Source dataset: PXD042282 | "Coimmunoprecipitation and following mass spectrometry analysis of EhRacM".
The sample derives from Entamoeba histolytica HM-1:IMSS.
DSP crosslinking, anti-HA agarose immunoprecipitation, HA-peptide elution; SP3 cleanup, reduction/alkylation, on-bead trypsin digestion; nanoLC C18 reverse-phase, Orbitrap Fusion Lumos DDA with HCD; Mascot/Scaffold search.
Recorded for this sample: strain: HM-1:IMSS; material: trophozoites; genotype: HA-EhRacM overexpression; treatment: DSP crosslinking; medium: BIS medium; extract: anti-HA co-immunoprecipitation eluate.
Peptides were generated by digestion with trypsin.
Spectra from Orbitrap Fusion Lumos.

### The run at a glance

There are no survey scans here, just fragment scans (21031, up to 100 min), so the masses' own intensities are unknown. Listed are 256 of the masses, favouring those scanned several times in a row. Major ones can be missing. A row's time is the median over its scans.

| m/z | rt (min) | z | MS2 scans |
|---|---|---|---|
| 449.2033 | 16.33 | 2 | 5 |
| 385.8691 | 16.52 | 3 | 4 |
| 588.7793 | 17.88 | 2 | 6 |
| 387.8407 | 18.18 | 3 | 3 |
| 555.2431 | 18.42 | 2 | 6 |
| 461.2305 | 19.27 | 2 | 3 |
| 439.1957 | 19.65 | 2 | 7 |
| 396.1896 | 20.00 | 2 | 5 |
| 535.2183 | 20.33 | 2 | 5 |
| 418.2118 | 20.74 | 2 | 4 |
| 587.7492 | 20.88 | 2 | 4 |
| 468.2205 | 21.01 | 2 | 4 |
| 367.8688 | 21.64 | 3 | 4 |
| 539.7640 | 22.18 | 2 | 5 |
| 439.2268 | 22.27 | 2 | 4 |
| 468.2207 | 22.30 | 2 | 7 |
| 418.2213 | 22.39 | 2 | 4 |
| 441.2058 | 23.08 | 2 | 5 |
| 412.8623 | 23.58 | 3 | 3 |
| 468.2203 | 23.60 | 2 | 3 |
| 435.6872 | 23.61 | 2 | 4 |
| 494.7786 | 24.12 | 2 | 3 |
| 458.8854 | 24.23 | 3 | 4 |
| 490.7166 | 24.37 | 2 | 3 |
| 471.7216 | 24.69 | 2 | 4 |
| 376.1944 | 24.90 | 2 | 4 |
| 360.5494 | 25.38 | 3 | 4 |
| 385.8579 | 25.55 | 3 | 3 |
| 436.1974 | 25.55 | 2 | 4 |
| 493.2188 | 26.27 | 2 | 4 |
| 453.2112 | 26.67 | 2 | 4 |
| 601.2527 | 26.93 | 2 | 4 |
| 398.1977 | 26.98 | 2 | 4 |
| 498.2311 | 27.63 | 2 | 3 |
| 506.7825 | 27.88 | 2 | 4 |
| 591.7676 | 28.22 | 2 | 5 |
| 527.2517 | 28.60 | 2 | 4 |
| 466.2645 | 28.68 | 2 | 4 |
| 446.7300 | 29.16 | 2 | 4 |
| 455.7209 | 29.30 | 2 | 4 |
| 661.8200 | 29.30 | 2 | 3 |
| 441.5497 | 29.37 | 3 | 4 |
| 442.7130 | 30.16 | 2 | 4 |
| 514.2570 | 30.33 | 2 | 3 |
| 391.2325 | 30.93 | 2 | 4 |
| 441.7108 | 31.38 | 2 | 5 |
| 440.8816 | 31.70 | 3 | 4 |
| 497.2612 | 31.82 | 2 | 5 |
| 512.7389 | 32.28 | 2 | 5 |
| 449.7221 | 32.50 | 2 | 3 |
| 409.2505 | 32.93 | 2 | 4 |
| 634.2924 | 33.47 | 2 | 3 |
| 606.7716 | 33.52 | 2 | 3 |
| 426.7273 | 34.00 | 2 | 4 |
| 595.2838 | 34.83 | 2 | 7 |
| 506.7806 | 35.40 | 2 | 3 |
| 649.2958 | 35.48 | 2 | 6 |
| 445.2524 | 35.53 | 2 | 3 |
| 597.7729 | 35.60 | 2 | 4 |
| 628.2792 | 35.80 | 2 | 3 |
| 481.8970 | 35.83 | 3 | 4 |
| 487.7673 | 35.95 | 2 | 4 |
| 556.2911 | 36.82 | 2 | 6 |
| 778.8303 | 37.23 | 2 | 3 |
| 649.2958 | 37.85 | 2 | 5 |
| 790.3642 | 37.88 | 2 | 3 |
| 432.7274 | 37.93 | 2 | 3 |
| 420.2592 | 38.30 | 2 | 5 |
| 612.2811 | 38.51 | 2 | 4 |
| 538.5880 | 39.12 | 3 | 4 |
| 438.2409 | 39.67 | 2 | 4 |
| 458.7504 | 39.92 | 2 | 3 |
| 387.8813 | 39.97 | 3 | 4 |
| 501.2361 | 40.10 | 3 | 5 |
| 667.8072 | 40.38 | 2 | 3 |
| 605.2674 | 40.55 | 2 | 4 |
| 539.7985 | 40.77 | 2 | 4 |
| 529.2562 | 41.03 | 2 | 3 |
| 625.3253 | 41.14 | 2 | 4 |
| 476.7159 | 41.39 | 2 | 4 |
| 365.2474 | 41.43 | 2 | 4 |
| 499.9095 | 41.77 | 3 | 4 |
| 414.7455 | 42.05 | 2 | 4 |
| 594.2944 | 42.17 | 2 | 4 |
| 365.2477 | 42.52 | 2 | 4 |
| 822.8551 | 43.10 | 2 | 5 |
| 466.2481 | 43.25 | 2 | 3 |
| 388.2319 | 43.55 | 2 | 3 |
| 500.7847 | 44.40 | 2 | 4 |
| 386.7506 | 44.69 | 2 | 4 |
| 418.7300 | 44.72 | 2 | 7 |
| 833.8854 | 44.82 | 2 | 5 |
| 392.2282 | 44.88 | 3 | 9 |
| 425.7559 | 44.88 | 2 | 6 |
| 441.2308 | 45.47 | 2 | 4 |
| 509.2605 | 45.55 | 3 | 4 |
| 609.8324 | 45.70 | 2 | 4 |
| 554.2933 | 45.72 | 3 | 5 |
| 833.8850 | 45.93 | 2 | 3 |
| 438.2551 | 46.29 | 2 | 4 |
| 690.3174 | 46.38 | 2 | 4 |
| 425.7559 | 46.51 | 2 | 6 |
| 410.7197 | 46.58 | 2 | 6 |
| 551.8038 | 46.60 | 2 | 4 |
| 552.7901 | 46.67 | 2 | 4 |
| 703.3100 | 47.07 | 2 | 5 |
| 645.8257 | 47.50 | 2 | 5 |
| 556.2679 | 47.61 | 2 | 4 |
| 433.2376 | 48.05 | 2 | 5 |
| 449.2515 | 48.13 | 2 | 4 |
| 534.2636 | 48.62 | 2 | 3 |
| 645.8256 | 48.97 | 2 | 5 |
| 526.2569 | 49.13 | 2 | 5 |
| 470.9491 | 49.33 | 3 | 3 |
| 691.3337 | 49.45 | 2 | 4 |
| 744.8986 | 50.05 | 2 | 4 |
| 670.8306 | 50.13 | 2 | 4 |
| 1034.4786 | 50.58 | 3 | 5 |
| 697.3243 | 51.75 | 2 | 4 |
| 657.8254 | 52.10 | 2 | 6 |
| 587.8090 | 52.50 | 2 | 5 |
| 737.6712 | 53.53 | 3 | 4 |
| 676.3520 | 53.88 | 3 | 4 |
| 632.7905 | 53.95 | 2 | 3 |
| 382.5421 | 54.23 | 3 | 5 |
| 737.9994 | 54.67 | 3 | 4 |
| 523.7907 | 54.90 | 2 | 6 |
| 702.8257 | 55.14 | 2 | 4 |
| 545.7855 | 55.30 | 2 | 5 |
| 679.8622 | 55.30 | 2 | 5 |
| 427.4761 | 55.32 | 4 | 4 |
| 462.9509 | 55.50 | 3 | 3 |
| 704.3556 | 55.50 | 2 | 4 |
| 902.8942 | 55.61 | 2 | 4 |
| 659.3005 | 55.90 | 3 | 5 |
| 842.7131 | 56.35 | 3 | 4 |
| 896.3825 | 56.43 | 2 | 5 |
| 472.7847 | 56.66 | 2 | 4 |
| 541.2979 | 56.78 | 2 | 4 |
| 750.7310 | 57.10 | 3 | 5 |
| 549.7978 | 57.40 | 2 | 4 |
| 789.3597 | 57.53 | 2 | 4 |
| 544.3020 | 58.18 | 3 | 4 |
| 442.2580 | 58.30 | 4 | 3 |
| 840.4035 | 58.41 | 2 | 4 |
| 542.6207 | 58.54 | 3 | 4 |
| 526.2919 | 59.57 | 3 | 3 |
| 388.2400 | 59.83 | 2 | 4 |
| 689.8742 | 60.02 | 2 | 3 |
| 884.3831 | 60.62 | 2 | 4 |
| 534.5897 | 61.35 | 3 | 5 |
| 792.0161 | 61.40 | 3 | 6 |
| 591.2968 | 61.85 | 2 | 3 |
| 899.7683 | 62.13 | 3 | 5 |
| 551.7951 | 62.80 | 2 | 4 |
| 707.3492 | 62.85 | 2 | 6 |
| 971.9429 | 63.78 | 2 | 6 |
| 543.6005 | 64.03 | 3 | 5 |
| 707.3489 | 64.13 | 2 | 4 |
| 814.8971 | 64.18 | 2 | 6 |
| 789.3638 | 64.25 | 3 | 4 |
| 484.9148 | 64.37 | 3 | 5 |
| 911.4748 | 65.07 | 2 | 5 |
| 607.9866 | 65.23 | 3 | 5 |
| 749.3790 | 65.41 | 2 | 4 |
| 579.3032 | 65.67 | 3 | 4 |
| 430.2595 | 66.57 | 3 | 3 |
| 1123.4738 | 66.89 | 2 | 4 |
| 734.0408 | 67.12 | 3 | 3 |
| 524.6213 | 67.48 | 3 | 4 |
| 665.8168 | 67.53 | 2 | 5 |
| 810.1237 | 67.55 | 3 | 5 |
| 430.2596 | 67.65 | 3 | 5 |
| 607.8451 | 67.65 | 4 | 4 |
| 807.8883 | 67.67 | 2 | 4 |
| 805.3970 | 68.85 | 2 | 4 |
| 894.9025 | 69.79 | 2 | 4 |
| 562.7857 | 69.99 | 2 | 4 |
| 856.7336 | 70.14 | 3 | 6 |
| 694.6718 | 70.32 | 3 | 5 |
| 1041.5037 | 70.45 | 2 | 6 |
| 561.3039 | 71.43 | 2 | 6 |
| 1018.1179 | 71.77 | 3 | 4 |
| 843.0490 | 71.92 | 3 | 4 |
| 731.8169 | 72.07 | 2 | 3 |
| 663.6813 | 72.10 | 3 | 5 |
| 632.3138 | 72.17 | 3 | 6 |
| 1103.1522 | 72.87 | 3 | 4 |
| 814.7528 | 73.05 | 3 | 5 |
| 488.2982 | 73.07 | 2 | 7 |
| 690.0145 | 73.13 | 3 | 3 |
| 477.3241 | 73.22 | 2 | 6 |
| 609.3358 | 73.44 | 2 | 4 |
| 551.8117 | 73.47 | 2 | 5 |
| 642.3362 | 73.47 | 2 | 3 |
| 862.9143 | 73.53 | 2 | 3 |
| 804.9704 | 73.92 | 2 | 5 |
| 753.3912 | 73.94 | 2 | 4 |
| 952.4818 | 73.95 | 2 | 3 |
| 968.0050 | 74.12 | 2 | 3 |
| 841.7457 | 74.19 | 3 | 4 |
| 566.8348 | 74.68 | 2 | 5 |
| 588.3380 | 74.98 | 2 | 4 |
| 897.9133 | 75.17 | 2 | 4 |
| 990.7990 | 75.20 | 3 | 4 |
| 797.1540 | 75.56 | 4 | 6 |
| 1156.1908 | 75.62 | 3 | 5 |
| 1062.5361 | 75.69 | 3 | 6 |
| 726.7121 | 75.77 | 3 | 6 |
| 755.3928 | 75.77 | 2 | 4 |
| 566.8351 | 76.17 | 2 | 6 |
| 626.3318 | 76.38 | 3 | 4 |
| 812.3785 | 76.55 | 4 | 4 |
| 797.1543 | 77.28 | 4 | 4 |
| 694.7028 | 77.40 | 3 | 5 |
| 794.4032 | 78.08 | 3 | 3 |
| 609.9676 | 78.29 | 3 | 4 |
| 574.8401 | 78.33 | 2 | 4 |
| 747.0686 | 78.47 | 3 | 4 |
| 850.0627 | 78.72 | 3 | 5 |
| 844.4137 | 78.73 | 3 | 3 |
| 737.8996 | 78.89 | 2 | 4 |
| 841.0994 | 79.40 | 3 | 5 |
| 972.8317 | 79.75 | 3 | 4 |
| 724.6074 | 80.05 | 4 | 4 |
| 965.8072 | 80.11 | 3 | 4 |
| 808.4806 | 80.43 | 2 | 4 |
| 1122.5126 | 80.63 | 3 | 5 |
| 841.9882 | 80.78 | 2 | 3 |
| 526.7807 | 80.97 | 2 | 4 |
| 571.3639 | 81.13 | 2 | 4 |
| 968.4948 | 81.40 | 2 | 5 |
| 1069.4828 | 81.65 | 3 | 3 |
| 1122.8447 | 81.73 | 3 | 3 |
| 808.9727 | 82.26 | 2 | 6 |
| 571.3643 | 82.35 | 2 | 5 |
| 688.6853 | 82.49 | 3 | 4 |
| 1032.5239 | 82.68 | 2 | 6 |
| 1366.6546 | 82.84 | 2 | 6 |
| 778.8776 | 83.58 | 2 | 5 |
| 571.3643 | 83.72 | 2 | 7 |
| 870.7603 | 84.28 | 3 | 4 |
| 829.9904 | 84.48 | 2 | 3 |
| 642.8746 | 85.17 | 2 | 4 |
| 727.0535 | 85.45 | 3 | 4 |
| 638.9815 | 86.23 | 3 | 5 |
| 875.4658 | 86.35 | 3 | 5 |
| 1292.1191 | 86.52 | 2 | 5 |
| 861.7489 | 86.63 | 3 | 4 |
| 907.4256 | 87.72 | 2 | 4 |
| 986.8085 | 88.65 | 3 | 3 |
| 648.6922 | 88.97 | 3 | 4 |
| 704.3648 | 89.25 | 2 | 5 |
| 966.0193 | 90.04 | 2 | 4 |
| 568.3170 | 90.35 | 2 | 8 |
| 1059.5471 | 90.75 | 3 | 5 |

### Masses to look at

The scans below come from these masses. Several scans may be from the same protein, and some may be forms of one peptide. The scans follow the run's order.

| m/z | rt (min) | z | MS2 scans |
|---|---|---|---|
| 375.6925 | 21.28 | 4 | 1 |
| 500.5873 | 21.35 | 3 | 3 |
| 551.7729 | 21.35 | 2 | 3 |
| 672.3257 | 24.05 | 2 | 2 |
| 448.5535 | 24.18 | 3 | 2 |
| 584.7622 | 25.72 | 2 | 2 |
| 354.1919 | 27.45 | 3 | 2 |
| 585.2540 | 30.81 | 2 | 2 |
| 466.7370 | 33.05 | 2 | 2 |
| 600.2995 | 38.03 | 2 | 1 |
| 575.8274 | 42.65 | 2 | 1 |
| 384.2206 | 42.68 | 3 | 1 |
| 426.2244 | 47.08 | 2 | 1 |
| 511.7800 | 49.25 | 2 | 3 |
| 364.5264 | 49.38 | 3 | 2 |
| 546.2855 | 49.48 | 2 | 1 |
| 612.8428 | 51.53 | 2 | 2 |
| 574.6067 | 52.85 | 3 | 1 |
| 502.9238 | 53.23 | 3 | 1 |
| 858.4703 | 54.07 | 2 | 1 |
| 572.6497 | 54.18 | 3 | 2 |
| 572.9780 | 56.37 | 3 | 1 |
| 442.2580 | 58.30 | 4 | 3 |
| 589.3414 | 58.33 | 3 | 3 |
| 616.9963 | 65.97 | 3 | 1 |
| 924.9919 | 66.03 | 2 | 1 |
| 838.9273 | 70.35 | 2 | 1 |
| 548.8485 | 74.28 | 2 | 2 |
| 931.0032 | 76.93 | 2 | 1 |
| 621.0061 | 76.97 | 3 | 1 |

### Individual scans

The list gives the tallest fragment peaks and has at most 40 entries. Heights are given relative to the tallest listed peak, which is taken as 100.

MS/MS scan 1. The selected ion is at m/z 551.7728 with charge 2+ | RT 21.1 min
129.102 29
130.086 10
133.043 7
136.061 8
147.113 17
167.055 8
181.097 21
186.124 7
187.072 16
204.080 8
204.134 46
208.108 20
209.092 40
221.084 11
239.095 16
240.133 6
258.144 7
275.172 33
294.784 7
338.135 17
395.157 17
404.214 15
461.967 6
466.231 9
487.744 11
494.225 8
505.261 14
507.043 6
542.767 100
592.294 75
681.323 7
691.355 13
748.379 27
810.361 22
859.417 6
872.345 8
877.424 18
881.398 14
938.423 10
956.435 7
Plausible peptides:
* QPEGVSTEAGK	firm, 99%
Protein: Large ribosomal subunit protein uL4 (RPL4, O15594)
Ion assignments:
542.767 → p-H2O(2+)
592.294 → y6
204.134 → y2
209.092 → b2-NH3
275.172 → y3
129.102 → y1-H2O
748.379 → y8
810.361 → b8-H2O
208.108 → b2-H2O
877.424 → y9
147.113 → y1
338.135 → b3-NH3
395.157 → b4-NH3
187.072 → int. EG
404.214 → y4
505.261 → y5
881.398 → b9-H2O
487.744 → y10(2+)
130.086 → y1-NH3
938.423 → b10-H2O
494.225 → b5-NH3
258.144 → y3-NH3
681.323 → b7-H2O
956.435 → b10
186.124 → y2-H2O
859.417 → y9-H2O

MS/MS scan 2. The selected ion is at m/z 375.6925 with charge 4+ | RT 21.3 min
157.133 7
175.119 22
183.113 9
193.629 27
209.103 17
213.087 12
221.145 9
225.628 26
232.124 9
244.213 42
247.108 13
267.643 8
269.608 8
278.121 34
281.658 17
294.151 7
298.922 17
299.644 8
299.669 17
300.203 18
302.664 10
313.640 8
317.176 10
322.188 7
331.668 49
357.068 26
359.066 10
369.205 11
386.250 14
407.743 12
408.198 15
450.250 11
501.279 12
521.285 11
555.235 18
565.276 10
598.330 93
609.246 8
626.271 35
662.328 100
Plausible peptides:
* IAHAQM[+15.9949]AVPDM[+15.9949]KR	firm, 99%
Protein: a variant or close relative of Large ribosomal subunit protein uL4 (RPL4, O15594)
Ion assignments:
662.328 → y5
598.330 → y5-CH4SO
331.668 → y5(2+)
193.629 → y3-CH4SO(2+)
225.628 → y3(2+)
175.119 → y1
299.669 → y5-CH4SO(2+)
408.198 → int. AHAQ
386.250 → y3-CH4SO
501.279 → y4-CH4SO
450.250 → y3
521.285 → b5
565.276 → y4
157.133 → a2
322.188 → b3

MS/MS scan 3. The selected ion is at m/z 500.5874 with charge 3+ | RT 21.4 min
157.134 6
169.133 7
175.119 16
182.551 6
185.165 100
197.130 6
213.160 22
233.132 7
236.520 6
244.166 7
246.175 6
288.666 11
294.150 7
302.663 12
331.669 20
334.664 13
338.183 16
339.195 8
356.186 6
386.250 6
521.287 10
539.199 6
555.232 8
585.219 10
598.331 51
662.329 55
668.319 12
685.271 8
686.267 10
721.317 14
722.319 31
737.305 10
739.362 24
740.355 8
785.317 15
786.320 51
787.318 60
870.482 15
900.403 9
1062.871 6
Same neutral mass as scan 2, at another charge and at about the same time. Recurring here: that scan's b5, y1, y5 and y5(2+).
Plausible peptides:
* IAHAQM[+15.9949]AVPDM[+15.9949]KR	good, 90%
Protein: a variant or close relative of Large ribosomal subunit protein uL4 (RPL4, O15594)
Ion assignments:
662.329 → y5
598.331 → y5-CH4SO
739.362 → b7
331.669 → y5(2+)
175.119 → y1
334.664 → b6(2+)
668.319 → b6
521.287 → b5
157.134 → a2
386.250 → y3-CH4SO

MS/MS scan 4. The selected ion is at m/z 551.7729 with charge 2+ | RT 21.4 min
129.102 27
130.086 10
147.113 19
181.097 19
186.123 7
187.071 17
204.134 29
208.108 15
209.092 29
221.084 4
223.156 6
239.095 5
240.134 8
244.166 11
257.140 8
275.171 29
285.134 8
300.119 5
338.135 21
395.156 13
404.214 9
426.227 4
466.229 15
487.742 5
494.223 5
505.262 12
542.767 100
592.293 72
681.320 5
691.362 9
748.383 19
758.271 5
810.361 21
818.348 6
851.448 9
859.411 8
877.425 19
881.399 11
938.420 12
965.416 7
The same precursor as scan 1 and at about the same time. Recurring here: scan 1's y2, y3, y4, y5, y6, y8, y9 and y10(2+).
Plausible peptides:
* QPEGVSTEAGK	firm, 99%
Protein: Large ribosomal subunit protein uL4 (RPL4, O15594)
Ion assignments:
542.767 → p-H2O(2+)
592.293 → y6
204.134 → y2
275.171 → y3
209.092 → b2-NH3
129.102 → y1-H2O
810.361 → b8-H2O
338.135 → b3-NH3
748.383 → y8
147.113 → y1
877.425 → y9
187.071 → int. EG
208.108 → b2-H2O
395.156 → b4-NH3
505.262 → y5
938.420 → b10-H2O
881.399 → b9-H2O
130.086 → y1-NH3
404.214 → y4
691.362 → y7
859.411 → y9-H2O
186.123 → y2-H2O
487.742 → y10(2+)
494.223 → b5-NH3
681.320 → b7-H2O

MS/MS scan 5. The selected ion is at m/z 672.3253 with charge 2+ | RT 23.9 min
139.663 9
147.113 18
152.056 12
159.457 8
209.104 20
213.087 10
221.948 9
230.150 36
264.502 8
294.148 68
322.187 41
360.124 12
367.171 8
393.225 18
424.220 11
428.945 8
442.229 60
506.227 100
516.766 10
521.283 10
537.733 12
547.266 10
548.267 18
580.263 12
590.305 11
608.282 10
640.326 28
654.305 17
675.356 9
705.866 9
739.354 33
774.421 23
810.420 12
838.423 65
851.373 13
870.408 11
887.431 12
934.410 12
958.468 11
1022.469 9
Against scan 3, this peptide measures about 156.10 Da lighter. Shared peaks include scan 3's b5 and b7. Shifted by that mass: scan 3's y5 to 506.227 (y4 here).
Plausible peptides:
* IAHAQM[+15.9949]AVPDM[+15.9949]K	firm, 99%
Protein: a variant or close relative of Large ribosomal subunit protein uL4 (RPL4, O15594)
Ion assignments:
506.227 → y4
294.148 → y2
838.423 → b8
442.229 → y4-CH4SO
322.187 → b3
230.150 → y2-CH4SO
739.354 → b7
640.326 → p-CH4SO(2+)
774.421 → b8-CH4SO
209.104 → int. AH
147.113 → y1
548.267 → y10-CH4SO(2+)
393.225 → b4
887.431 → y8-CH4SO
580.263 → y10(2+)
360.124 → int. PDM[+15.9949]
958.468 → y9-CH4SO
213.087 → int. PD
521.283 → b5
1022.469 → y9
675.356 → b7-CH4SO

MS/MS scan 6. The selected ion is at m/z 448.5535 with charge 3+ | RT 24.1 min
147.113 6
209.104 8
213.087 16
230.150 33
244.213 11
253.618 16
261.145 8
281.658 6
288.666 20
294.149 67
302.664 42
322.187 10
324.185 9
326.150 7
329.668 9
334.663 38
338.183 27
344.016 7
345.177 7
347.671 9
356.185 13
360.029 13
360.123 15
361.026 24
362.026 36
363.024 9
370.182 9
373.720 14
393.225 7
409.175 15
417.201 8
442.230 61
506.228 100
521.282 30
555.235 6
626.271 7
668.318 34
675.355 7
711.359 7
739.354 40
The same neutral mass as scan 5, in a different charge state and at about the same time. Shared peaks include that scan's b3, b4, b5, b7, y1, y2 and y4.
Plausible peptides:
* IAHAQM[+15.9949]AVPDM[+15.9949]K	firm, 99%
Protein: a variant or close relative of Large ribosomal subunit protein uL4 (RPL4, O15594)
Ion assignments:
506.228 → y4
294.149 → y2
442.230 → y4-CH4SO
739.354 → b7
334.663 → b6(2+)
668.318 → b6
230.150 → y2-CH4SO
521.282 → b5
253.618 → y4(2+)
213.087 → int. PD
360.123 → int. PDM[+15.9949]
409.175 → y3
322.187 → b3
370.182 → b7(2+)
329.668 → y6-H2O(2+)
209.104 → int. AH
261.145 → b5(2+)
345.177 → y3-CH4SO
711.359 → a7
393.225 → b4
326.150 → b6-NH3(2+)
675.355 → b7-CH4SO
147.113 → y1

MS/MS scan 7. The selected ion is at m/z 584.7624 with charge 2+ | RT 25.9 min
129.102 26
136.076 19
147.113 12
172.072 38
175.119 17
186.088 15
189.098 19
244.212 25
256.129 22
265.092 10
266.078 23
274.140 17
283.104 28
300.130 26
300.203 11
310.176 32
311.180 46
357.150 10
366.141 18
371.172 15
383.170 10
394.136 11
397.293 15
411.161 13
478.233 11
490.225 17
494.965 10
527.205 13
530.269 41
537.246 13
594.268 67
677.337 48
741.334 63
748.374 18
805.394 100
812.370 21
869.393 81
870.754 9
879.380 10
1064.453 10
Plausible peptides:
* NGQGAFGNM[+15.9949]TR	firm, 99%
Protein: Large ribosomal subunit protein uL4 (RPL4, O15594)
Ion assignments:
805.394 → y8-CH4SO
869.393 → y8
594.268 → y5
741.334 → y6
677.337 → y6-CH4SO
530.269 → y5-CH4SO
172.072 → b2
283.104 → b3-NH3
300.130 → b3
812.370 → y7
748.374 → y7-CH4SO
175.119 → y1
490.225 → y9-H2O(2+)
371.172 → y6(2+)
186.088 → int. GQ
537.246 → y4
411.161 → b5-NH3
357.150 → b4

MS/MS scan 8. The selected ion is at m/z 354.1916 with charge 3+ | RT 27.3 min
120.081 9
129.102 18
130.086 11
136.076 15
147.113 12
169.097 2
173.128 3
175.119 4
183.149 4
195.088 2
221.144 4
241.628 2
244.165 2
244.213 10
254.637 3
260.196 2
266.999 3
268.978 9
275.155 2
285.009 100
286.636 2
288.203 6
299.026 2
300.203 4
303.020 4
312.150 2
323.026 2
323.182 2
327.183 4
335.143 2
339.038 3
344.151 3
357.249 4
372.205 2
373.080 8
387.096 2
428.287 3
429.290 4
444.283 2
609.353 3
Plausible peptides:
* KGHM[+15.9949]FSPLK	firm, 99%
Protein: Large ribosomal subunit protein uL4 (RPL4, O15594)
Ion assignments:
129.102 → y1-H2O
147.113 → y1
130.086 → y1-NH3
120.081 → immonium F
357.249 → y3
344.151 → b6-NH3(2+)
260.196 → y2
444.283 → y4
169.097 → b2-NH3
323.182 → b3

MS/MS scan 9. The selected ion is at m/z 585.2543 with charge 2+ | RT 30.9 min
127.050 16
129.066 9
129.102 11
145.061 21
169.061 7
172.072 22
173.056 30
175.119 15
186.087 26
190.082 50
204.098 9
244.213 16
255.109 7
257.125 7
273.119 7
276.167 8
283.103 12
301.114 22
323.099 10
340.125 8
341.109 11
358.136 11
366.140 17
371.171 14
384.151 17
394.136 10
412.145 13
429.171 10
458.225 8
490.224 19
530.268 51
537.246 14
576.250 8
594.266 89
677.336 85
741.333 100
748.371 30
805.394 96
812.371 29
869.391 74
Against scan 7, the neutral mass is about 0.98 Da heavier. Shared peaks include that scan's y1, y4, y5, y6, y6(2+), y7 and y8. Moved by the same mass: that scan's b2 to 173.056, b3 to 301.114, b4 to 358.136.
Plausible peptides:
* N[+0.9840]GQGAFGNM[+15.9949]TR	good, 95%
Protein: Large ribosomal subunit protein uL4 (RPL4, O15594)
Ion assignments:
741.333 → y6
805.394 → y8-CH4SO
594.266 → y5
677.336 → y6-CH4SO
869.391 → y8
530.268 → y5-CH4SO
173.056 → b2
748.371 → y7-CH4SO
812.371 → y7
186.087 → int. GQ
172.072 → int. GN
301.114 → b3
145.061 → a2
490.224 → y9-H2O(2+)
175.119 → y1
537.246 → y4
371.171 → y6(2+)
412.145 → b5-NH3
283.103 → b3-H2O
358.136 → b4
341.109 → b4-NH3
429.171 → b5
129.066 → int. GA
276.167 → y2
340.125 → b4-H2O
273.119 → a3
257.125 → int. QGA

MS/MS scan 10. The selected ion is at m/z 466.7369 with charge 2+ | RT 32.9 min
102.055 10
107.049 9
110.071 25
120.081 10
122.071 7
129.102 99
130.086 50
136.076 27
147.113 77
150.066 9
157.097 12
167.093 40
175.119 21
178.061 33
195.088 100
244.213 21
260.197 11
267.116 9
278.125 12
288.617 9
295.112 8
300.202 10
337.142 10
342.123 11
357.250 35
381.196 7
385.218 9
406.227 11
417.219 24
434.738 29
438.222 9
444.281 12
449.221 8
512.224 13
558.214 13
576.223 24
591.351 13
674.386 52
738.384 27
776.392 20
Against scan 8, the neutral mass is about 128.09 Da lighter. Shared peaks include that scan's y1, y2, y3 and y4. Moved by the same mass: scan 8's b3 to 195.088 (b2 here).
Plausible peptides:
* GHM[+15.9949]FSPLK	firm, 99%
Protein: Large ribosomal subunit protein uL4 (RPL4, O15594)
Ion assignments:
195.088 → b2
129.102 → y1-H2O
147.113 → y1
674.386 → y6-CH4SO
130.086 → y1-NH3
167.093 → a2
357.250 → y3
434.738 → p-CH4SO(2+)
738.384 → y6
110.071 → immonium H
576.223 → b5
512.224 → b5-CH4SO
558.214 → b5-H2O
591.351 → y5
444.281 → y4
278.125 → b3-CH4SO
342.123 → b3
406.227 → y7-CH4SO(2+)
260.197 → y2
120.081 → immonium F
337.142 → b6(2+)
288.617 → b5(2+)
438.222 → y7(2+)
267.116 → int. M[+15.9949]F-CO
295.112 → int. M[+15.9949]F

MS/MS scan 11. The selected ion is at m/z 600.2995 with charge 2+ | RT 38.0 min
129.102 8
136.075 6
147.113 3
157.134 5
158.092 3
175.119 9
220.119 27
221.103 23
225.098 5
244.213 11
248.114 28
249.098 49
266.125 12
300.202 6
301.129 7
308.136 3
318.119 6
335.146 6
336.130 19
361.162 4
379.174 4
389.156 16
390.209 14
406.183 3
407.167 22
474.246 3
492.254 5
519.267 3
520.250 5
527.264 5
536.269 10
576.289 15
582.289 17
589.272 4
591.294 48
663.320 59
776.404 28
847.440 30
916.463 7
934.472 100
Plausible peptides:
* QHSAISWGTGR	firm, 99%
Protein: Large ribosomal subunit protein uL4 (RPL4, O15594)
Ion assignments:
934.472 → y9
663.320 → y6
249.098 → b2-NH3
591.294 → p-H2O(2+)
847.440 → y8
776.404 → y7
248.114 → b2-H2O
407.167 → b4-NH3
336.130 → b3-NH3
576.289 → y5
390.209 → y4
266.125 → b2
536.269 → y10(2+)
175.119 → y1
916.463 → y9-H2O
335.146 → b3-H2O
520.250 → b5-NH3
225.098 → int. HS
527.264 → y10-H2O(2+)
406.183 → b4-H2O
519.267 → b5-H2O
158.092 → y1-NH3

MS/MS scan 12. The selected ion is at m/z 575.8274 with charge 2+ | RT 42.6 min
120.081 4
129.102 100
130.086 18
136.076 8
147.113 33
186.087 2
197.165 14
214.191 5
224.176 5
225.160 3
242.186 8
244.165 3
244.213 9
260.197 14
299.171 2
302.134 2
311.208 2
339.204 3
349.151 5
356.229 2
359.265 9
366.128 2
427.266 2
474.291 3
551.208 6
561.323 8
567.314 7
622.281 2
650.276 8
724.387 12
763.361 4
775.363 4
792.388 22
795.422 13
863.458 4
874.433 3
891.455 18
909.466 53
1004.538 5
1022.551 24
Plausible peptides:
* KINAYSDVLK	firm, 99%
Protein: Large ribosomal subunit protein uL4 (RPL4, O15594)
Ion assignments:
129.102 → y1-H2O
909.466 → y8
147.113 → y1
1022.551 → y9
792.388 → b7
130.086 → y1-NH3
891.455 → b8
260.197 → y2
795.422 → y7
724.387 → y6
359.265 → y3
561.323 → y5
242.186 → b2
136.076 → immonium Y
567.314 → p-NH3(2+)
224.176 → b2-H2O
1004.538 → b9
214.191 → a2
349.151 → int. NAY
863.458 → a8
775.363 → b7-NH3
339.204 → b3-NH3
874.433 → b8-NH3
225.160 → b2-NH3
474.291 → y4
186.087 → int. NA
302.134 → int. SDV
356.229 → b3
427.266 → b4
366.128 → int. YSD
299.171 → int. INA

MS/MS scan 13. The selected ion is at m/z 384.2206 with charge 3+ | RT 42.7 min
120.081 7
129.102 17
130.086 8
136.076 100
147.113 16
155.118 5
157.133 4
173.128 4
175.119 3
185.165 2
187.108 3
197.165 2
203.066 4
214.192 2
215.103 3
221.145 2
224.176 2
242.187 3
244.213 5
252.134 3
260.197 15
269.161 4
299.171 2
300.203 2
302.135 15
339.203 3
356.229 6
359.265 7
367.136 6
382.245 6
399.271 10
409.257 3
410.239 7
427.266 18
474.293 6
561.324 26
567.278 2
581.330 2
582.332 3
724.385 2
The same neutral mass as scan 12, at another charge and at about the same time. The peaks in common include scan 12's b3, b4, y1, y2, y3, y4, y5 and y6.
Plausible peptides:
* KINAYSDVLK	firm, 99%
Protein: Large ribosomal subunit protein uL4 (RPL4, O15594)
Ion assignments:
136.076 → immonium Y
561.324 → y5
427.266 → b4
129.102 → y1-H2O
147.113 → y1
260.197 → y2
302.135 → int. SDV
399.271 → a4
130.086 → y1-NH3
359.265 → y3
410.239 → b4-NH3
474.293 → y4
356.229 → b3
203.066 → int. SD
242.187 → b2
215.103 → int. DV
187.108 → int. DV-CO
339.203 → b3-NH3
409.257 → b4-H2O
299.171 → int. INA
224.176 → b2-H2O
724.385 → y6
214.192 → a2

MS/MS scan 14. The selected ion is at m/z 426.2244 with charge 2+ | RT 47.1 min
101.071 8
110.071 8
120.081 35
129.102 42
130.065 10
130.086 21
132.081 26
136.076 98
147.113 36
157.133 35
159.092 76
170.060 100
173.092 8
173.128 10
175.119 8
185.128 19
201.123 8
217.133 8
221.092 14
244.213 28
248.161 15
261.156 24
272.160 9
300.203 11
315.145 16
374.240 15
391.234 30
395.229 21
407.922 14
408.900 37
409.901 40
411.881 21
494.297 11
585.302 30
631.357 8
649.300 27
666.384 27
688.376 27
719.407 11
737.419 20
Plausible peptides:
* YGAWIGGK	firm, 99%
Protein: Actin, putative (EHI_163580, C4M3T9)
Ion assignments:
136.076 → immonium Y
159.092 → immonium W
129.102 → y1-H2O
147.113 → y1
688.376 → y7
261.156 → y3
130.086 → y1-NH3
315.145 → int. GAW
374.240 → y4
221.092 → b2
631.357 → y6
Looks chimeric with: LATAVFTK, 2+, precursor 425.76. Ions: b2 185.128, y2 248.161, y3 395.229, y4 494.297, y6 666.384, y7 737.419

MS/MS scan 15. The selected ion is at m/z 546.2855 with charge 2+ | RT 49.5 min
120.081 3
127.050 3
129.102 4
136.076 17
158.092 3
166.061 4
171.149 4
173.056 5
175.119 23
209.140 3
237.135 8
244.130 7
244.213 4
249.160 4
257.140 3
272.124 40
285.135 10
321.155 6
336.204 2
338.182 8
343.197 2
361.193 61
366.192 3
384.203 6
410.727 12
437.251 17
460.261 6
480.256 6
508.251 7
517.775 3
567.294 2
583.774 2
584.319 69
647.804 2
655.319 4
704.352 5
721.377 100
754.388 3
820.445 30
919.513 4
Plausible peptides:
* GDVVHFVYR	firm, 99%
Protein: Large ribosomal subunit protein uL4 (RPL4, O15594)
Ion assignments:
721.377 → y5
584.319 → y4
361.193 → y5(2+)
272.124 → b3
820.445 → y6
175.119 → y1
437.251 → y3
136.076 → immonium Y
410.727 → y6(2+)
285.135 → int. HF
237.135 → int. VH
338.182 → y2
508.251 → b5
244.130 → a3
384.203 → int. VHF
480.256 → a5
460.261 → y7(2+)
321.155 → y2-NH3
704.352 → y5-NH3
173.056 → b2
655.319 → b6
919.513 → y7
158.092 → y1-NH3
120.081 → immonium F
257.140 → int. HF-CO
209.140 → int. VH-CO
517.775 → y8(2+)
754.388 → b7
567.294 → y4-NH3
336.204 → int. VVH

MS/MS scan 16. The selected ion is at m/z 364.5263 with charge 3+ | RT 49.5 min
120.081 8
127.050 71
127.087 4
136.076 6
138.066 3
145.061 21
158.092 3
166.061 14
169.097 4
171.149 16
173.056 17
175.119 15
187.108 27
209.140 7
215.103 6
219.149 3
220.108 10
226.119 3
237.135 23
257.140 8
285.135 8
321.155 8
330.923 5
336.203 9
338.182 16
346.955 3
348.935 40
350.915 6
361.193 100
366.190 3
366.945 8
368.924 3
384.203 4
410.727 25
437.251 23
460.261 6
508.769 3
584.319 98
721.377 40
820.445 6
Same neutral mass as scan 15, in a different charge state and at about the same time. The peaks in common include that scan's y2, y3, y4, y5, y5(2+), y6, y6(2+) and y7(2+).
Plausible peptides:
* GDVVHFVYR	firm, 99%
Protein: Large ribosomal subunit protein uL4 (RPL4, O15594)
Ion assignments:
361.193 → y5(2+)
584.319 → y4
721.377 → y5
187.108 → int. DV-CO
410.727 → y6(2+)
237.135 → int. VH
437.251 → y3
145.061 → a2
173.056 → b2
338.182 → y2
175.119 → y1
336.203 → int. VVH
285.135 → int. HF
120.081 → immonium F
257.140 → int. HF-CO
321.155 → y2-NH3
209.140 → int. VH-CO
460.261 → y7(2+)
215.103 → int. DV
820.445 → y6
136.076 → immonium Y
384.203 → int. VHF
508.769 → y8-H2O(2+)
158.092 → y1-NH3

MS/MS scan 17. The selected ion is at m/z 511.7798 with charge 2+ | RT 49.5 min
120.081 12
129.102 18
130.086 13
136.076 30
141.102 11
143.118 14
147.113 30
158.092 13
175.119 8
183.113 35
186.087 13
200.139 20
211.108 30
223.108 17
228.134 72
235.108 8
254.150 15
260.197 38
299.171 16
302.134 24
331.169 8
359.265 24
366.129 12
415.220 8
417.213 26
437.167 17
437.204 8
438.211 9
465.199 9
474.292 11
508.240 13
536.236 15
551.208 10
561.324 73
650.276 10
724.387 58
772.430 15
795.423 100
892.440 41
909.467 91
Compared with scan 13, the neutral mass is about 128.09 Da lighter. Recurring here: that scan's y1, y2, y3, y4, y5 and y6. Moved by the same mass: that scan's b3 to 228.134 (b2 here), b4 to 299.171 (b3 here).
Plausible peptides:
* INAYSDVLK	firm, 99%
Protein: Large ribosomal subunit protein uL4 (RPL4, O15594)
Ion assignments:
795.423 → y7
909.467 → y8
561.324 → y5
228.134 → b2
724.387 → y6
892.440 → y8-NH3
260.197 → y2
211.108 → b2-NH3
136.076 → immonium Y
147.113 → y1
359.265 → y3
302.134 → int. SDV
200.139 → a2
129.102 → y1-H2O
437.167 → int. AYSD
299.171 → b3
158.092 → int. NA-CO
186.087 → int. NA
130.086 → y1-NH3
366.129 → int. YSD
474.292 → y4
465.199 → int. YSDV
235.108 → int. AY
415.220 → int. SDVL

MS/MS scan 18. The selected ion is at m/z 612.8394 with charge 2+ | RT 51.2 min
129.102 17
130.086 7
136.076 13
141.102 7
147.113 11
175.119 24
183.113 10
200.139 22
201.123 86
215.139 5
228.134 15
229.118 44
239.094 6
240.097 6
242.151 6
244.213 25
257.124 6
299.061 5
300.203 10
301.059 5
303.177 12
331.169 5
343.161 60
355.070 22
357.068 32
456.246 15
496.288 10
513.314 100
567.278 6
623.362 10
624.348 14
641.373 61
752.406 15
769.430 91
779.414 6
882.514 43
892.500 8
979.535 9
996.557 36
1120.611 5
Plausible peptides:
* DLNLQQPIQR	firm, 99%
Protein: Actin, putative (EHI_163580, C4M3T9)
Ion assignments:
513.314 → y4
769.430 → y6
201.123 → a2
641.373 → y5
343.161 → b3
229.118 → b2
882.514 → y7
996.557 → y8
175.119 → y1
200.139 → int. LN-CO
752.406 → y6-NH3
228.134 → int. LN
456.246 → b4
624.348 → y5-NH3
303.177 → y2
496.288 → y4-NH3
979.535 → y8-NH3
257.124 → int. QQ
567.278 → b5-NH3
242.151 → int. LQ

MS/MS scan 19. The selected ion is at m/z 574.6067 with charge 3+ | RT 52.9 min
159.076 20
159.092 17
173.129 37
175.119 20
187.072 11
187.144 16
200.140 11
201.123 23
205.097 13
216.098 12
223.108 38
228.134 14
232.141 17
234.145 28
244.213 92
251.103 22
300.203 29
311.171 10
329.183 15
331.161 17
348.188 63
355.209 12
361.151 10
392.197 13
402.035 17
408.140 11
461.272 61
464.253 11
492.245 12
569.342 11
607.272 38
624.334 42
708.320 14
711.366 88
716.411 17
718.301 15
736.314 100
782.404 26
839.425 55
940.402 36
Plausible peptides:
* KAEYDEFGASYINSK	firm, 99%
Protein: Actin, putative (EHI_163580, C4M3T9)
Ion assignments:
736.314 → b6
711.366 → y6
348.188 → y3
461.272 → y4
839.425 → y8
624.334 → y5
223.108 → int. SY-CO
607.272 → b5
940.402 → b8
234.145 → y2
782.404 → y7
251.103 → int. SY
159.076 → int. AS
331.161 → y3-NH3
718.301 → b6-H2O
329.183 → b3
708.320 → a6
228.134 → int. IN
205.097 → int. FG
216.098 → int. GAS
492.245 → b4
464.253 → a4
200.140 → b2
408.140 → int. EYD
311.171 → b3-H2O

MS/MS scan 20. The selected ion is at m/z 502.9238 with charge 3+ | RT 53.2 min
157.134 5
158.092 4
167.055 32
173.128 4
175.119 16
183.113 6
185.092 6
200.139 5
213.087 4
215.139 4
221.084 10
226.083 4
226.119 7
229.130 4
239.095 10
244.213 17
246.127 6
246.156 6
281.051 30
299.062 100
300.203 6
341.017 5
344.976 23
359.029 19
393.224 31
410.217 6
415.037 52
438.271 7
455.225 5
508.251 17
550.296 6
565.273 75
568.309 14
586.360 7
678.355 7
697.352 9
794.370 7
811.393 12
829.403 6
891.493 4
Plausible peptides:
* ETNKLENIGDFAR	firm, 99%
Protein: Actin, putative (EHI_163580, C4M3T9)
Ion assignments:
565.273 → y5
393.224 → y3
508.251 → y4
175.119 → y1
568.309 → b5-H2O
811.393 → b7-H2O
697.352 → b6-H2O
678.355 → y6
246.156 → y2
829.403 → b7
455.225 → b4-H2O
213.087 → b2-H2O
158.092 → y1-NH3
229.130 → y2-NH3

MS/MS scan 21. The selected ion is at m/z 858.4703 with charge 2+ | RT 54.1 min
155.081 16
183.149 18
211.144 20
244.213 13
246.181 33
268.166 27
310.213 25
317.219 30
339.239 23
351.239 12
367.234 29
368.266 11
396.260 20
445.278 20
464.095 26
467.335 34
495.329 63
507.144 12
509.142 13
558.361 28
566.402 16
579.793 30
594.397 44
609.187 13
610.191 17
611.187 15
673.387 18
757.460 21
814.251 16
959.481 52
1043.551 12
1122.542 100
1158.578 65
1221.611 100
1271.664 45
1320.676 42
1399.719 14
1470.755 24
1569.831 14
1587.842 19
Plausible peptides:
* KGPLVVYGNDDLQAVK	firm, 99%
Protein: Large ribosomal subunit protein uL4 (RPL4, O15594)
Ion assignments:
1122.542 → y10
1221.611 → y11
1158.578 → b11
495.329 → b5
959.481 → y9
1271.664 → b12
594.397 → b6
1320.676 → y12
467.335 → a5
246.181 → y2
317.219 → y3
579.793 → b11(2+)
367.234 → int. GPLV
558.361 → y5
268.166 → int. GPL
310.213 → int. PLV
1470.755 → b14
757.460 → b7
211.144 → int. PL
445.278 → y4
396.260 → b4
1587.842 → y15
183.149 → int. PL-CO
673.387 → y6
566.402 → a6
155.081 → int. GP
1399.719 → b13
1569.831 → b15
1043.551 → b10
368.266 → a4

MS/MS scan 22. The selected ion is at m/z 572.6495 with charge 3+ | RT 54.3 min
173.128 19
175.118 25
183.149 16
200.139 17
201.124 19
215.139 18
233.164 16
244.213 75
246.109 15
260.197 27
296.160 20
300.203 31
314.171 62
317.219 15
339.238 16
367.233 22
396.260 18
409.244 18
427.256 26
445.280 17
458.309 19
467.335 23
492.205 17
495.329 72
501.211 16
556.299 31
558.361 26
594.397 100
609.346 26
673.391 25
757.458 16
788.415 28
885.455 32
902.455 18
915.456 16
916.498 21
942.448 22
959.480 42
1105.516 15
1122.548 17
Same neutral mass as scan 21, in a different charge state and at about the same time. The peaks in common include scan 21's b6, b7, y3, y4, y5, y6, y9 and y10.
Plausible peptides:
* KGPLVVYGNDDLQAVK	firm, 99%
Protein: Large ribosomal subunit protein uL4 (RPL4, O15594)
Ion assignments:
594.397 → b6
495.329 → b5
959.480 → y9
788.415 → y7
558.361 → y5
673.391 → y6
467.335 → a5
367.233 → int. GPLV
942.448 → y9-NH3
396.260 → b4
902.455 → y8
1122.548 → y10
445.280 → y4
757.458 → b7
317.219 → y3
1105.516 → y10-NH3

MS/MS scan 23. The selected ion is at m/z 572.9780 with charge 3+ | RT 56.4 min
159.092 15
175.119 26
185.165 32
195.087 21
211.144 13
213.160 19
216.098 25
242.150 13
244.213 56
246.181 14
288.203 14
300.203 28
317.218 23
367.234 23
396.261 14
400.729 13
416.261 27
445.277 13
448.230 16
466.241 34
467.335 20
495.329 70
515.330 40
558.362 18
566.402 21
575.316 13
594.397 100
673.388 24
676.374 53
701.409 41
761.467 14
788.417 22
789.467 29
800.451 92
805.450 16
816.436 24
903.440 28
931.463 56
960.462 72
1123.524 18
Against scan 22, the neutral mass is about 0.99 Da heavier. The peaks in common include scan 22's b4, b5, b6, y3, y4, y5, y6 and y7. Shifted by that mass: scan 22's y8 to 903.440, y9 to 960.462, y10 to 1123.524.
Plausible peptides:
* KGPLVVYGN[+0.9840]DDLQAVK	firm, 99%
Protein: Large ribosomal subunit protein uL4 (RPL4, O15594)
Ion assignments:
594.397 → b6
960.462 → y9
495.329 → b5
903.440 → y8
673.388 → y6
317.218 → y3
367.234 → int. GPLV
788.417 → y7
566.402 → a6
467.335 → a5
558.362 → y5
1123.524 → y10
396.261 → b4
246.181 → y2
445.277 → y4

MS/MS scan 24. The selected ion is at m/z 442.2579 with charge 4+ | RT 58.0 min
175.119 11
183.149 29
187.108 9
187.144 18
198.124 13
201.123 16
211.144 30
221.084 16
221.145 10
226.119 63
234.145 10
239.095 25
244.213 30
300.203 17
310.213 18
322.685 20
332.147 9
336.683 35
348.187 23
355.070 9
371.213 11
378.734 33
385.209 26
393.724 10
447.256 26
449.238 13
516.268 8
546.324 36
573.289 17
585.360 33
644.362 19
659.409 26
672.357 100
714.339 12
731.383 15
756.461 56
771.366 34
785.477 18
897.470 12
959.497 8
Plausible peptides:
* GHHIAGVPQIPLVVNSK	firm, 99%
Protein: Large ribosomal subunit protein uL4 (RPL4, O15594)
Ion assignments:
672.357 → b7
226.119 → int. PQ
756.461 → y7
546.324 → y5
336.683 → b7(2+)
378.734 → y7(2+)
211.144 → int. IP
183.149 → int. IP-CO
447.256 → y4
659.409 → y6
385.209 → b8(2+)
348.187 → y3
644.362 → a7
310.213 → int. PLV
573.289 → b6
449.238 → b9(2+)
198.124 → int. PQ-CO
897.470 → b9
234.145 → y2
332.147 → b3
516.268 → b5

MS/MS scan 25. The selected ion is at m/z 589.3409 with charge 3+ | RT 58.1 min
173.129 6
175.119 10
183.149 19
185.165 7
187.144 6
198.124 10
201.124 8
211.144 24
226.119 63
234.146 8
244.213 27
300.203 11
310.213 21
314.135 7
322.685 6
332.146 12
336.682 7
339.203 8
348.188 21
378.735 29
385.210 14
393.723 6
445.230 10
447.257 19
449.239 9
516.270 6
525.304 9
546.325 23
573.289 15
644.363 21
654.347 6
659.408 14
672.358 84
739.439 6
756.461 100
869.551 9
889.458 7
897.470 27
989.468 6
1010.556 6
Same neutral mass as scan 24, in a different charge state and at about the same time. Recurring here: that scan's b9(2+), y2, y3, y4, y5, y6, y7 and y7(2+).
Plausible peptides:
* GHHIAGVPQIPLVVNSK	firm, 99%
Protein: Large ribosomal subunit protein uL4 (RPL4, O15594)
Ion assignments:
756.461 → y7
672.358 → b7
226.119 → int. PQ
378.735 → y7(2+)
897.470 → b9
211.144 → int. IP
546.325 → y5
644.363 → a7
310.213 → int. PLV
348.188 → y3
183.149 → int. IP-CO
447.257 → y4
573.289 → b6
385.210 → b8(2+)
659.408 → y6
332.146 → b3
198.124 → int. PQ-CO
445.230 → b4
449.239 → b9(2+)
869.551 → y8
339.203 → int. PQI
234.146 → y2
336.682 → b7(2+)
314.135 → b3-H2O
516.270 → b5
1010.556 → b10
739.439 → y7-NH3
654.347 → b7-H2O

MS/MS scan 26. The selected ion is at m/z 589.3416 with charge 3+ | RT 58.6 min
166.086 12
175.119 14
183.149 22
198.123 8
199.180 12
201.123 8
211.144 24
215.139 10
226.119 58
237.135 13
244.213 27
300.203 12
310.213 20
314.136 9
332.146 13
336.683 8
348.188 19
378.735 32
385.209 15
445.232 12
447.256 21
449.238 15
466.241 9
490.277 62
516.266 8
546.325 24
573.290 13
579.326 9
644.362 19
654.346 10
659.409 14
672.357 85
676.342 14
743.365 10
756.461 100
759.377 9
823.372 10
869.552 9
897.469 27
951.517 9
The same neutral mass as scan 24, at another charge. Recurring here: scan 24's b9, b9(2+), y3, y4, y5, y6, y7 and y7(2+).
Plausible peptides:
* GHHIAGVPQIPLVVNSK	firm, 99%
Protein: Large ribosomal subunit protein uL4 (RPL4, O15594)
Ion assignments:
756.461 → y7
672.357 → b7
226.119 → int. PQ
378.735 → y7(2+)
897.469 → b9
546.325 → y5
211.144 → int. IP
183.149 → int. IP-CO
447.256 → y4
310.213 → int. PLV
644.362 → a7
348.188 → y3
449.238 → b9(2+)
385.209 → b8(2+)
659.409 → y6
332.146 → b3
573.290 → b6
166.086 → y3-NH3(2+)
445.232 → b4
654.346 → b7-H2O
314.136 → b3-H2O
869.552 → y8
516.266 → b5
198.123 → int. PQ-CO
336.683 → b7(2+)

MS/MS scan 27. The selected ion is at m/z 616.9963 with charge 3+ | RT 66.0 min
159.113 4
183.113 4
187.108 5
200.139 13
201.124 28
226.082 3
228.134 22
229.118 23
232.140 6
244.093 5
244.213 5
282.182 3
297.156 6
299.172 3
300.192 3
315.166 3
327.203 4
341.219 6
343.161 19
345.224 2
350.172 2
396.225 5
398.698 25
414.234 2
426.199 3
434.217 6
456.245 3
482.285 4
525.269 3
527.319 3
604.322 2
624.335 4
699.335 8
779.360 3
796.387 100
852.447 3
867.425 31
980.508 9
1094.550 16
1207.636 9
Plausible peptides:
* VENLSVLNLAPGC[+57.0215]HIGR	firm, 99%
Protein: a variant or close relative of Large ribosomal subunit protein uL4 (RPL4, O15594)
Ion assignments:
796.387 → y7
867.425 → y8
201.124 → a2
398.698 → y7(2+)
229.118 → b2
228.134 → int. NL
343.161 → b3
1094.550 → y10
200.139 → int. NL-CO
980.508 → y9
1207.636 → y11
699.335 → y6
434.217 → y8(2+)
232.140 → y2
341.219 → int. LNL
187.108 → int. SV
396.225 → int. NLAP
244.093 → int. EN
159.113 → int. SV-CO
327.203 → int. VLN
482.285 → y4
624.335 → b6-H2O
282.182 → int. LAP
525.269 → b5-H2O
315.166 → a3
456.245 → b4
226.082 → int. EN-H2O
299.172 → int. NLA
852.447 → b8-NH3
300.192 → int. LSV
779.360 → y7-NH3
604.322 → y11(2+)
414.234 → int. NLSV
345.224 → y3
350.172 → y6(2+)

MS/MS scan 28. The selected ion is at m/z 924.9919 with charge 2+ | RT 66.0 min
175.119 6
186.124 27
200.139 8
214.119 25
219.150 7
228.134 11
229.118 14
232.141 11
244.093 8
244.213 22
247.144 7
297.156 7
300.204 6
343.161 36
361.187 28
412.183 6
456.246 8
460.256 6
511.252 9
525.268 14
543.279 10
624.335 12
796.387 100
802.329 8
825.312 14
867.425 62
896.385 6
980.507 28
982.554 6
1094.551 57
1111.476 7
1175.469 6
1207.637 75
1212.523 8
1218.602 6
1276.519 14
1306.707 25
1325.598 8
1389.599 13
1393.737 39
The same neutral mass as scan 27, at another charge and at about the same time. The peaks in common include that scan's b3, b4, y2, y7, y8, y9, y10 and y11.
Plausible peptides:
* VENLSVLNLAPGC[+57.0215]HIGR	firm, 99%
Protein: a variant or close relative of Large ribosomal subunit protein uL4 (RPL4, O15594)
Ion assignments:
796.387 → y7
1207.637 → y11
867.425 → y8
1094.551 → y10
1393.737 → y13
343.161 → b3
980.507 → y9
1306.707 → y12
229.118 → b2
525.268 → b5-H2O
624.335 → b6-H2O
232.141 → y2
228.134 → int. NL
543.279 → b5
244.093 → int. EN
456.246 → b4
200.139 → int. NL-CO
982.554 → b9
175.119 → y1

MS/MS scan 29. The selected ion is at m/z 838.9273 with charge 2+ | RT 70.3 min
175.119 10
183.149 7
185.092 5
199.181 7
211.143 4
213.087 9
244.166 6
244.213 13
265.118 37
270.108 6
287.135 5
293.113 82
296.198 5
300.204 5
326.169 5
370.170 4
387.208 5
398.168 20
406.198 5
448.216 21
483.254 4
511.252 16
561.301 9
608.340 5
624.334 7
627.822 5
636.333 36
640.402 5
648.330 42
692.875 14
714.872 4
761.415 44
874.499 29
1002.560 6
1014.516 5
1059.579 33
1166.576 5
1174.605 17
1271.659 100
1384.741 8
Plausible peptides:
* YELPDGQIISIGSER	firm, 99%
Protein: Actin, putative (EHI_163580, C4M3T9)
Ion assignments:
1271.659 → y12
293.113 → b2
761.415 → y7
648.330 → y6
265.118 → a2
636.333 → y12(2+)
1059.579 → y10
874.499 → y8
448.216 → y4
398.168 → int. PDGQ
1174.605 → y11
511.252 → int. PDGQI
692.875 → y13(2+)
175.119 → y1
213.087 → int. PD
561.301 → y5
1384.741 → y13
183.149 → int. LP-CO
624.334 → int. PDGQII
270.108 → int. PDG
1002.560 → y9
406.198 → b3
627.822 → y12-NH3(2+)
287.135 → y2-NH3
185.092 → int. PD-CO
326.169 → int. LPD
211.143 → int. LP

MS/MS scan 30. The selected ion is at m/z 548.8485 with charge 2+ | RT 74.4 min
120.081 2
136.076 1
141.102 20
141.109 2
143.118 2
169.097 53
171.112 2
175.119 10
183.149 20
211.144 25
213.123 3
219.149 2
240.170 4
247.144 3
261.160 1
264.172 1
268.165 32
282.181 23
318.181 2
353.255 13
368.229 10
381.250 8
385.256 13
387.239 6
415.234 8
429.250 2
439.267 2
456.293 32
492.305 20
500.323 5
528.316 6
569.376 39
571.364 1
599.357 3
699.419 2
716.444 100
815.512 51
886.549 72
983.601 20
Plausible peptides:
* LPAVFLAPIR	firm, 99%
Protein: Large ribosomal subunit protein uL4 (RPL4, O15594)
Ion assignments:
716.444 → y6
886.549 → y8
169.097 → int. PA
815.512 → y7
569.376 → y5
456.293 → y4
268.165 → int. PAV
211.144 → b2
282.181 → b3
983.601 → y9
183.149 → a2
141.102 → int. PA-CO
492.305 → y9(2+)
353.255 → a4
385.256 → y3
175.119 → y1
368.229 → y3-NH3
415.234 → int. PAVF
381.250 → b4
528.316 → b5
500.323 → a5
247.144 → int. VF
599.357 → int. PAVFLA
429.250 → int. FLAP
439.267 → y4-NH3
120.081 → immonium F
219.149 → int. VF-CO
699.419 → y6-NH3
143.118 → int. AV-CO
171.112 → int. AV
318.181 → int. AVF
261.160 → int. FL
264.172 → b3-H2O

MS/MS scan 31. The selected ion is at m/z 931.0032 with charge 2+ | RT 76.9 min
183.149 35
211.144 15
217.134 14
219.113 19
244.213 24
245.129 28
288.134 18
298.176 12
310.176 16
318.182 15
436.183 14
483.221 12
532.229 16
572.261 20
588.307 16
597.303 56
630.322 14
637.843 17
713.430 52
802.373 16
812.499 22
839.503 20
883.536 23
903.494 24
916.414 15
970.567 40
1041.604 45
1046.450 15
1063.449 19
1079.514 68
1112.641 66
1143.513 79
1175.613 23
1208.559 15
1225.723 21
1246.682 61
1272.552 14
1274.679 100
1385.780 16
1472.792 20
Plausible peptides:
* FAVASC[+57.0215]IAASAVPALVSAR	firm, 99%
Protein: Large ribosomal subunit protein uL4 (RPL4, O15594)
Ion assignments:
1112.641 → y12
713.430 → y7
1041.604 → y11
970.567 → y10
883.536 → y9
812.499 → y8
1225.723 → y13
1472.792 → y15
219.113 → b2
318.182 → b3

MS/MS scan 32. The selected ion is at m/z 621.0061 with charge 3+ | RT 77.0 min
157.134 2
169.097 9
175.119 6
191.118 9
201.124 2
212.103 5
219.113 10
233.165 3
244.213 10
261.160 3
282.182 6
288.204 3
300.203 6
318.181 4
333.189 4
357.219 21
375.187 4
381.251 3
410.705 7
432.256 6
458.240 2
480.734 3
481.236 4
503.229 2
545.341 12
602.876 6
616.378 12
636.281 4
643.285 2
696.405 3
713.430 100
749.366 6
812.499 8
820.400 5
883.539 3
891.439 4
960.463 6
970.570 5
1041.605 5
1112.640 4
Same neutral mass as scan 31, at another charge and at about the same time. Shared peaks include scan 31's b2, b3, y7, y8, y9, y10, y11 and y12.
Plausible peptides:
* FAVASC[+57.0215]IAASAVPALVSAR	firm, 99%
Protein: Large ribosomal subunit protein uL4 (RPL4, O15594)
Ion assignments:
713.430 → y7
357.219 → y7(2+)
616.378 → y6
545.341 → y5
219.113 → b2
191.118 → a2
169.097 → int. PA
812.499 → y8
282.182 → int. PAL
960.463 → b10-H2O
432.256 → y4
749.366 → b7
175.119 → y1
820.400 → b8
970.570 → y10
1041.605 → y11
636.281 → b6
318.181 → b3
1112.640 → y12
891.439 → b9
333.189 → y3
696.405 → y7-NH3
381.251 → int. VPAL
883.539 → y9
458.240 → b5-H2O

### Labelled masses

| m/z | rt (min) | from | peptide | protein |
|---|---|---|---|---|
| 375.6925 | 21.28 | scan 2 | IAHAQM[+15.9949]AVPDM[+15.9949]KR | a variant or close relative of RPL4 |
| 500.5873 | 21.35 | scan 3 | IAHAQM[+15.9949]AVPDM[+15.9949]KR | a variant or close relative of RPL4 |
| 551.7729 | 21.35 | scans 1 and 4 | QPEGVSTEAGK | RPL4 |
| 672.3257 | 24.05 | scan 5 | IAHAQM[+15.9949]AVPDM[+15.9949]K | a variant or close relative of RPL4 |
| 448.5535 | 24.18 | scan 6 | IAHAQM[+15.9949]AVPDM[+15.9949]K | a variant or close relative of RPL4 |
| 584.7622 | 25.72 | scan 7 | NGQGAFGNM[+15.9949]TR | RPL4 |
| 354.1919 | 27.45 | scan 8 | KGHM[+15.9949]FSPLK | RPL4 |
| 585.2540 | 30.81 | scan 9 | N[+0.9840]GQGAFGNM[+15.9949]TR | RPL4 |
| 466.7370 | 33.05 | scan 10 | GHM[+15.9949]FSPLK | RPL4 |
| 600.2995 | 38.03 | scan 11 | QHSAISWGTGR | RPL4 |
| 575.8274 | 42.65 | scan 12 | KINAYSDVLK | RPL4 |
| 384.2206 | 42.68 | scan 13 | KINAYSDVLK | RPL4 |
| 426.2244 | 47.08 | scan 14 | YGAWIGGK | Actin, putative (C4M3T9) |
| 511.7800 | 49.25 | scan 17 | INAYSDVLK | RPL4 |
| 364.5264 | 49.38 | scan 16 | GDVVHFVYR | RPL4 |
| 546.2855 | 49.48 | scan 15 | GDVVHFVYR | RPL4 |
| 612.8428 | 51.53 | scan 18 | DLNLQQPIQR | Actin, putative (C4M3T9) |
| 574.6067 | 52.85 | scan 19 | KAEYDEFGASYINSK | Actin, putative (C4M3T9) |
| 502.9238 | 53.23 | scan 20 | ETNKLENIGDFAR | Actin, putative (C4M3T9) |
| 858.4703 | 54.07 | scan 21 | KGPLVVYGNDDLQAVK | RPL4 |
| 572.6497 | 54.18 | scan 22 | KGPLVVYGNDDLQAVK | RPL4 |
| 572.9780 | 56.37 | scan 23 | KGPLVVYGN[+0.9840]DDLQAVK | RPL4 |
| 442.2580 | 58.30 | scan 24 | GHHIAGVPQIPLVVNSK | RPL4 |
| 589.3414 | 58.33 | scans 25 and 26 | GHHIAGVPQIPLVVNSK | RPL4 |
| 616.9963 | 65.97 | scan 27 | VENLSVLNLAPGC[+57.0215]HIGR | a variant or close relative of RPL4 |
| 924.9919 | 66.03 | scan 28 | VENLSVLNLAPGC[+57.0215]HIGR | a variant or close relative of RPL4 |
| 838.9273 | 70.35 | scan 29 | YELPDGQIISIGSER | Actin, putative (C4M3T9) |
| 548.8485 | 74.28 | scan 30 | LPAVFLAPIR | RPL4 |
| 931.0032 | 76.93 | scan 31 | FAVASC[+57.0215]IAASAVPALVSAR | RPL4 |
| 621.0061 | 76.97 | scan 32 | FAVASC[+57.0215]IAASAVPALVSAR | RPL4 |

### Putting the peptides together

- Scans 1, 2, 3, 4, 5, 6, 7, 8, 9, 10, 11, 12, 13, 15, 16, 17, 21, 22, 23, 24, 25, 26, 27, 28, 30, 31 and 32: 15 peptides of Large ribosomal subunit protein uL4 (RPL4, O15594) or of its close relatives.
- Scans 14, 18, 19, 20 and 29: 5 peptides of Actin, putative (EHI_163580, C4M3T9). These scans cover residues 38-50, 54-63, 229-243, 326-333 and 348-362 of its 365 residues.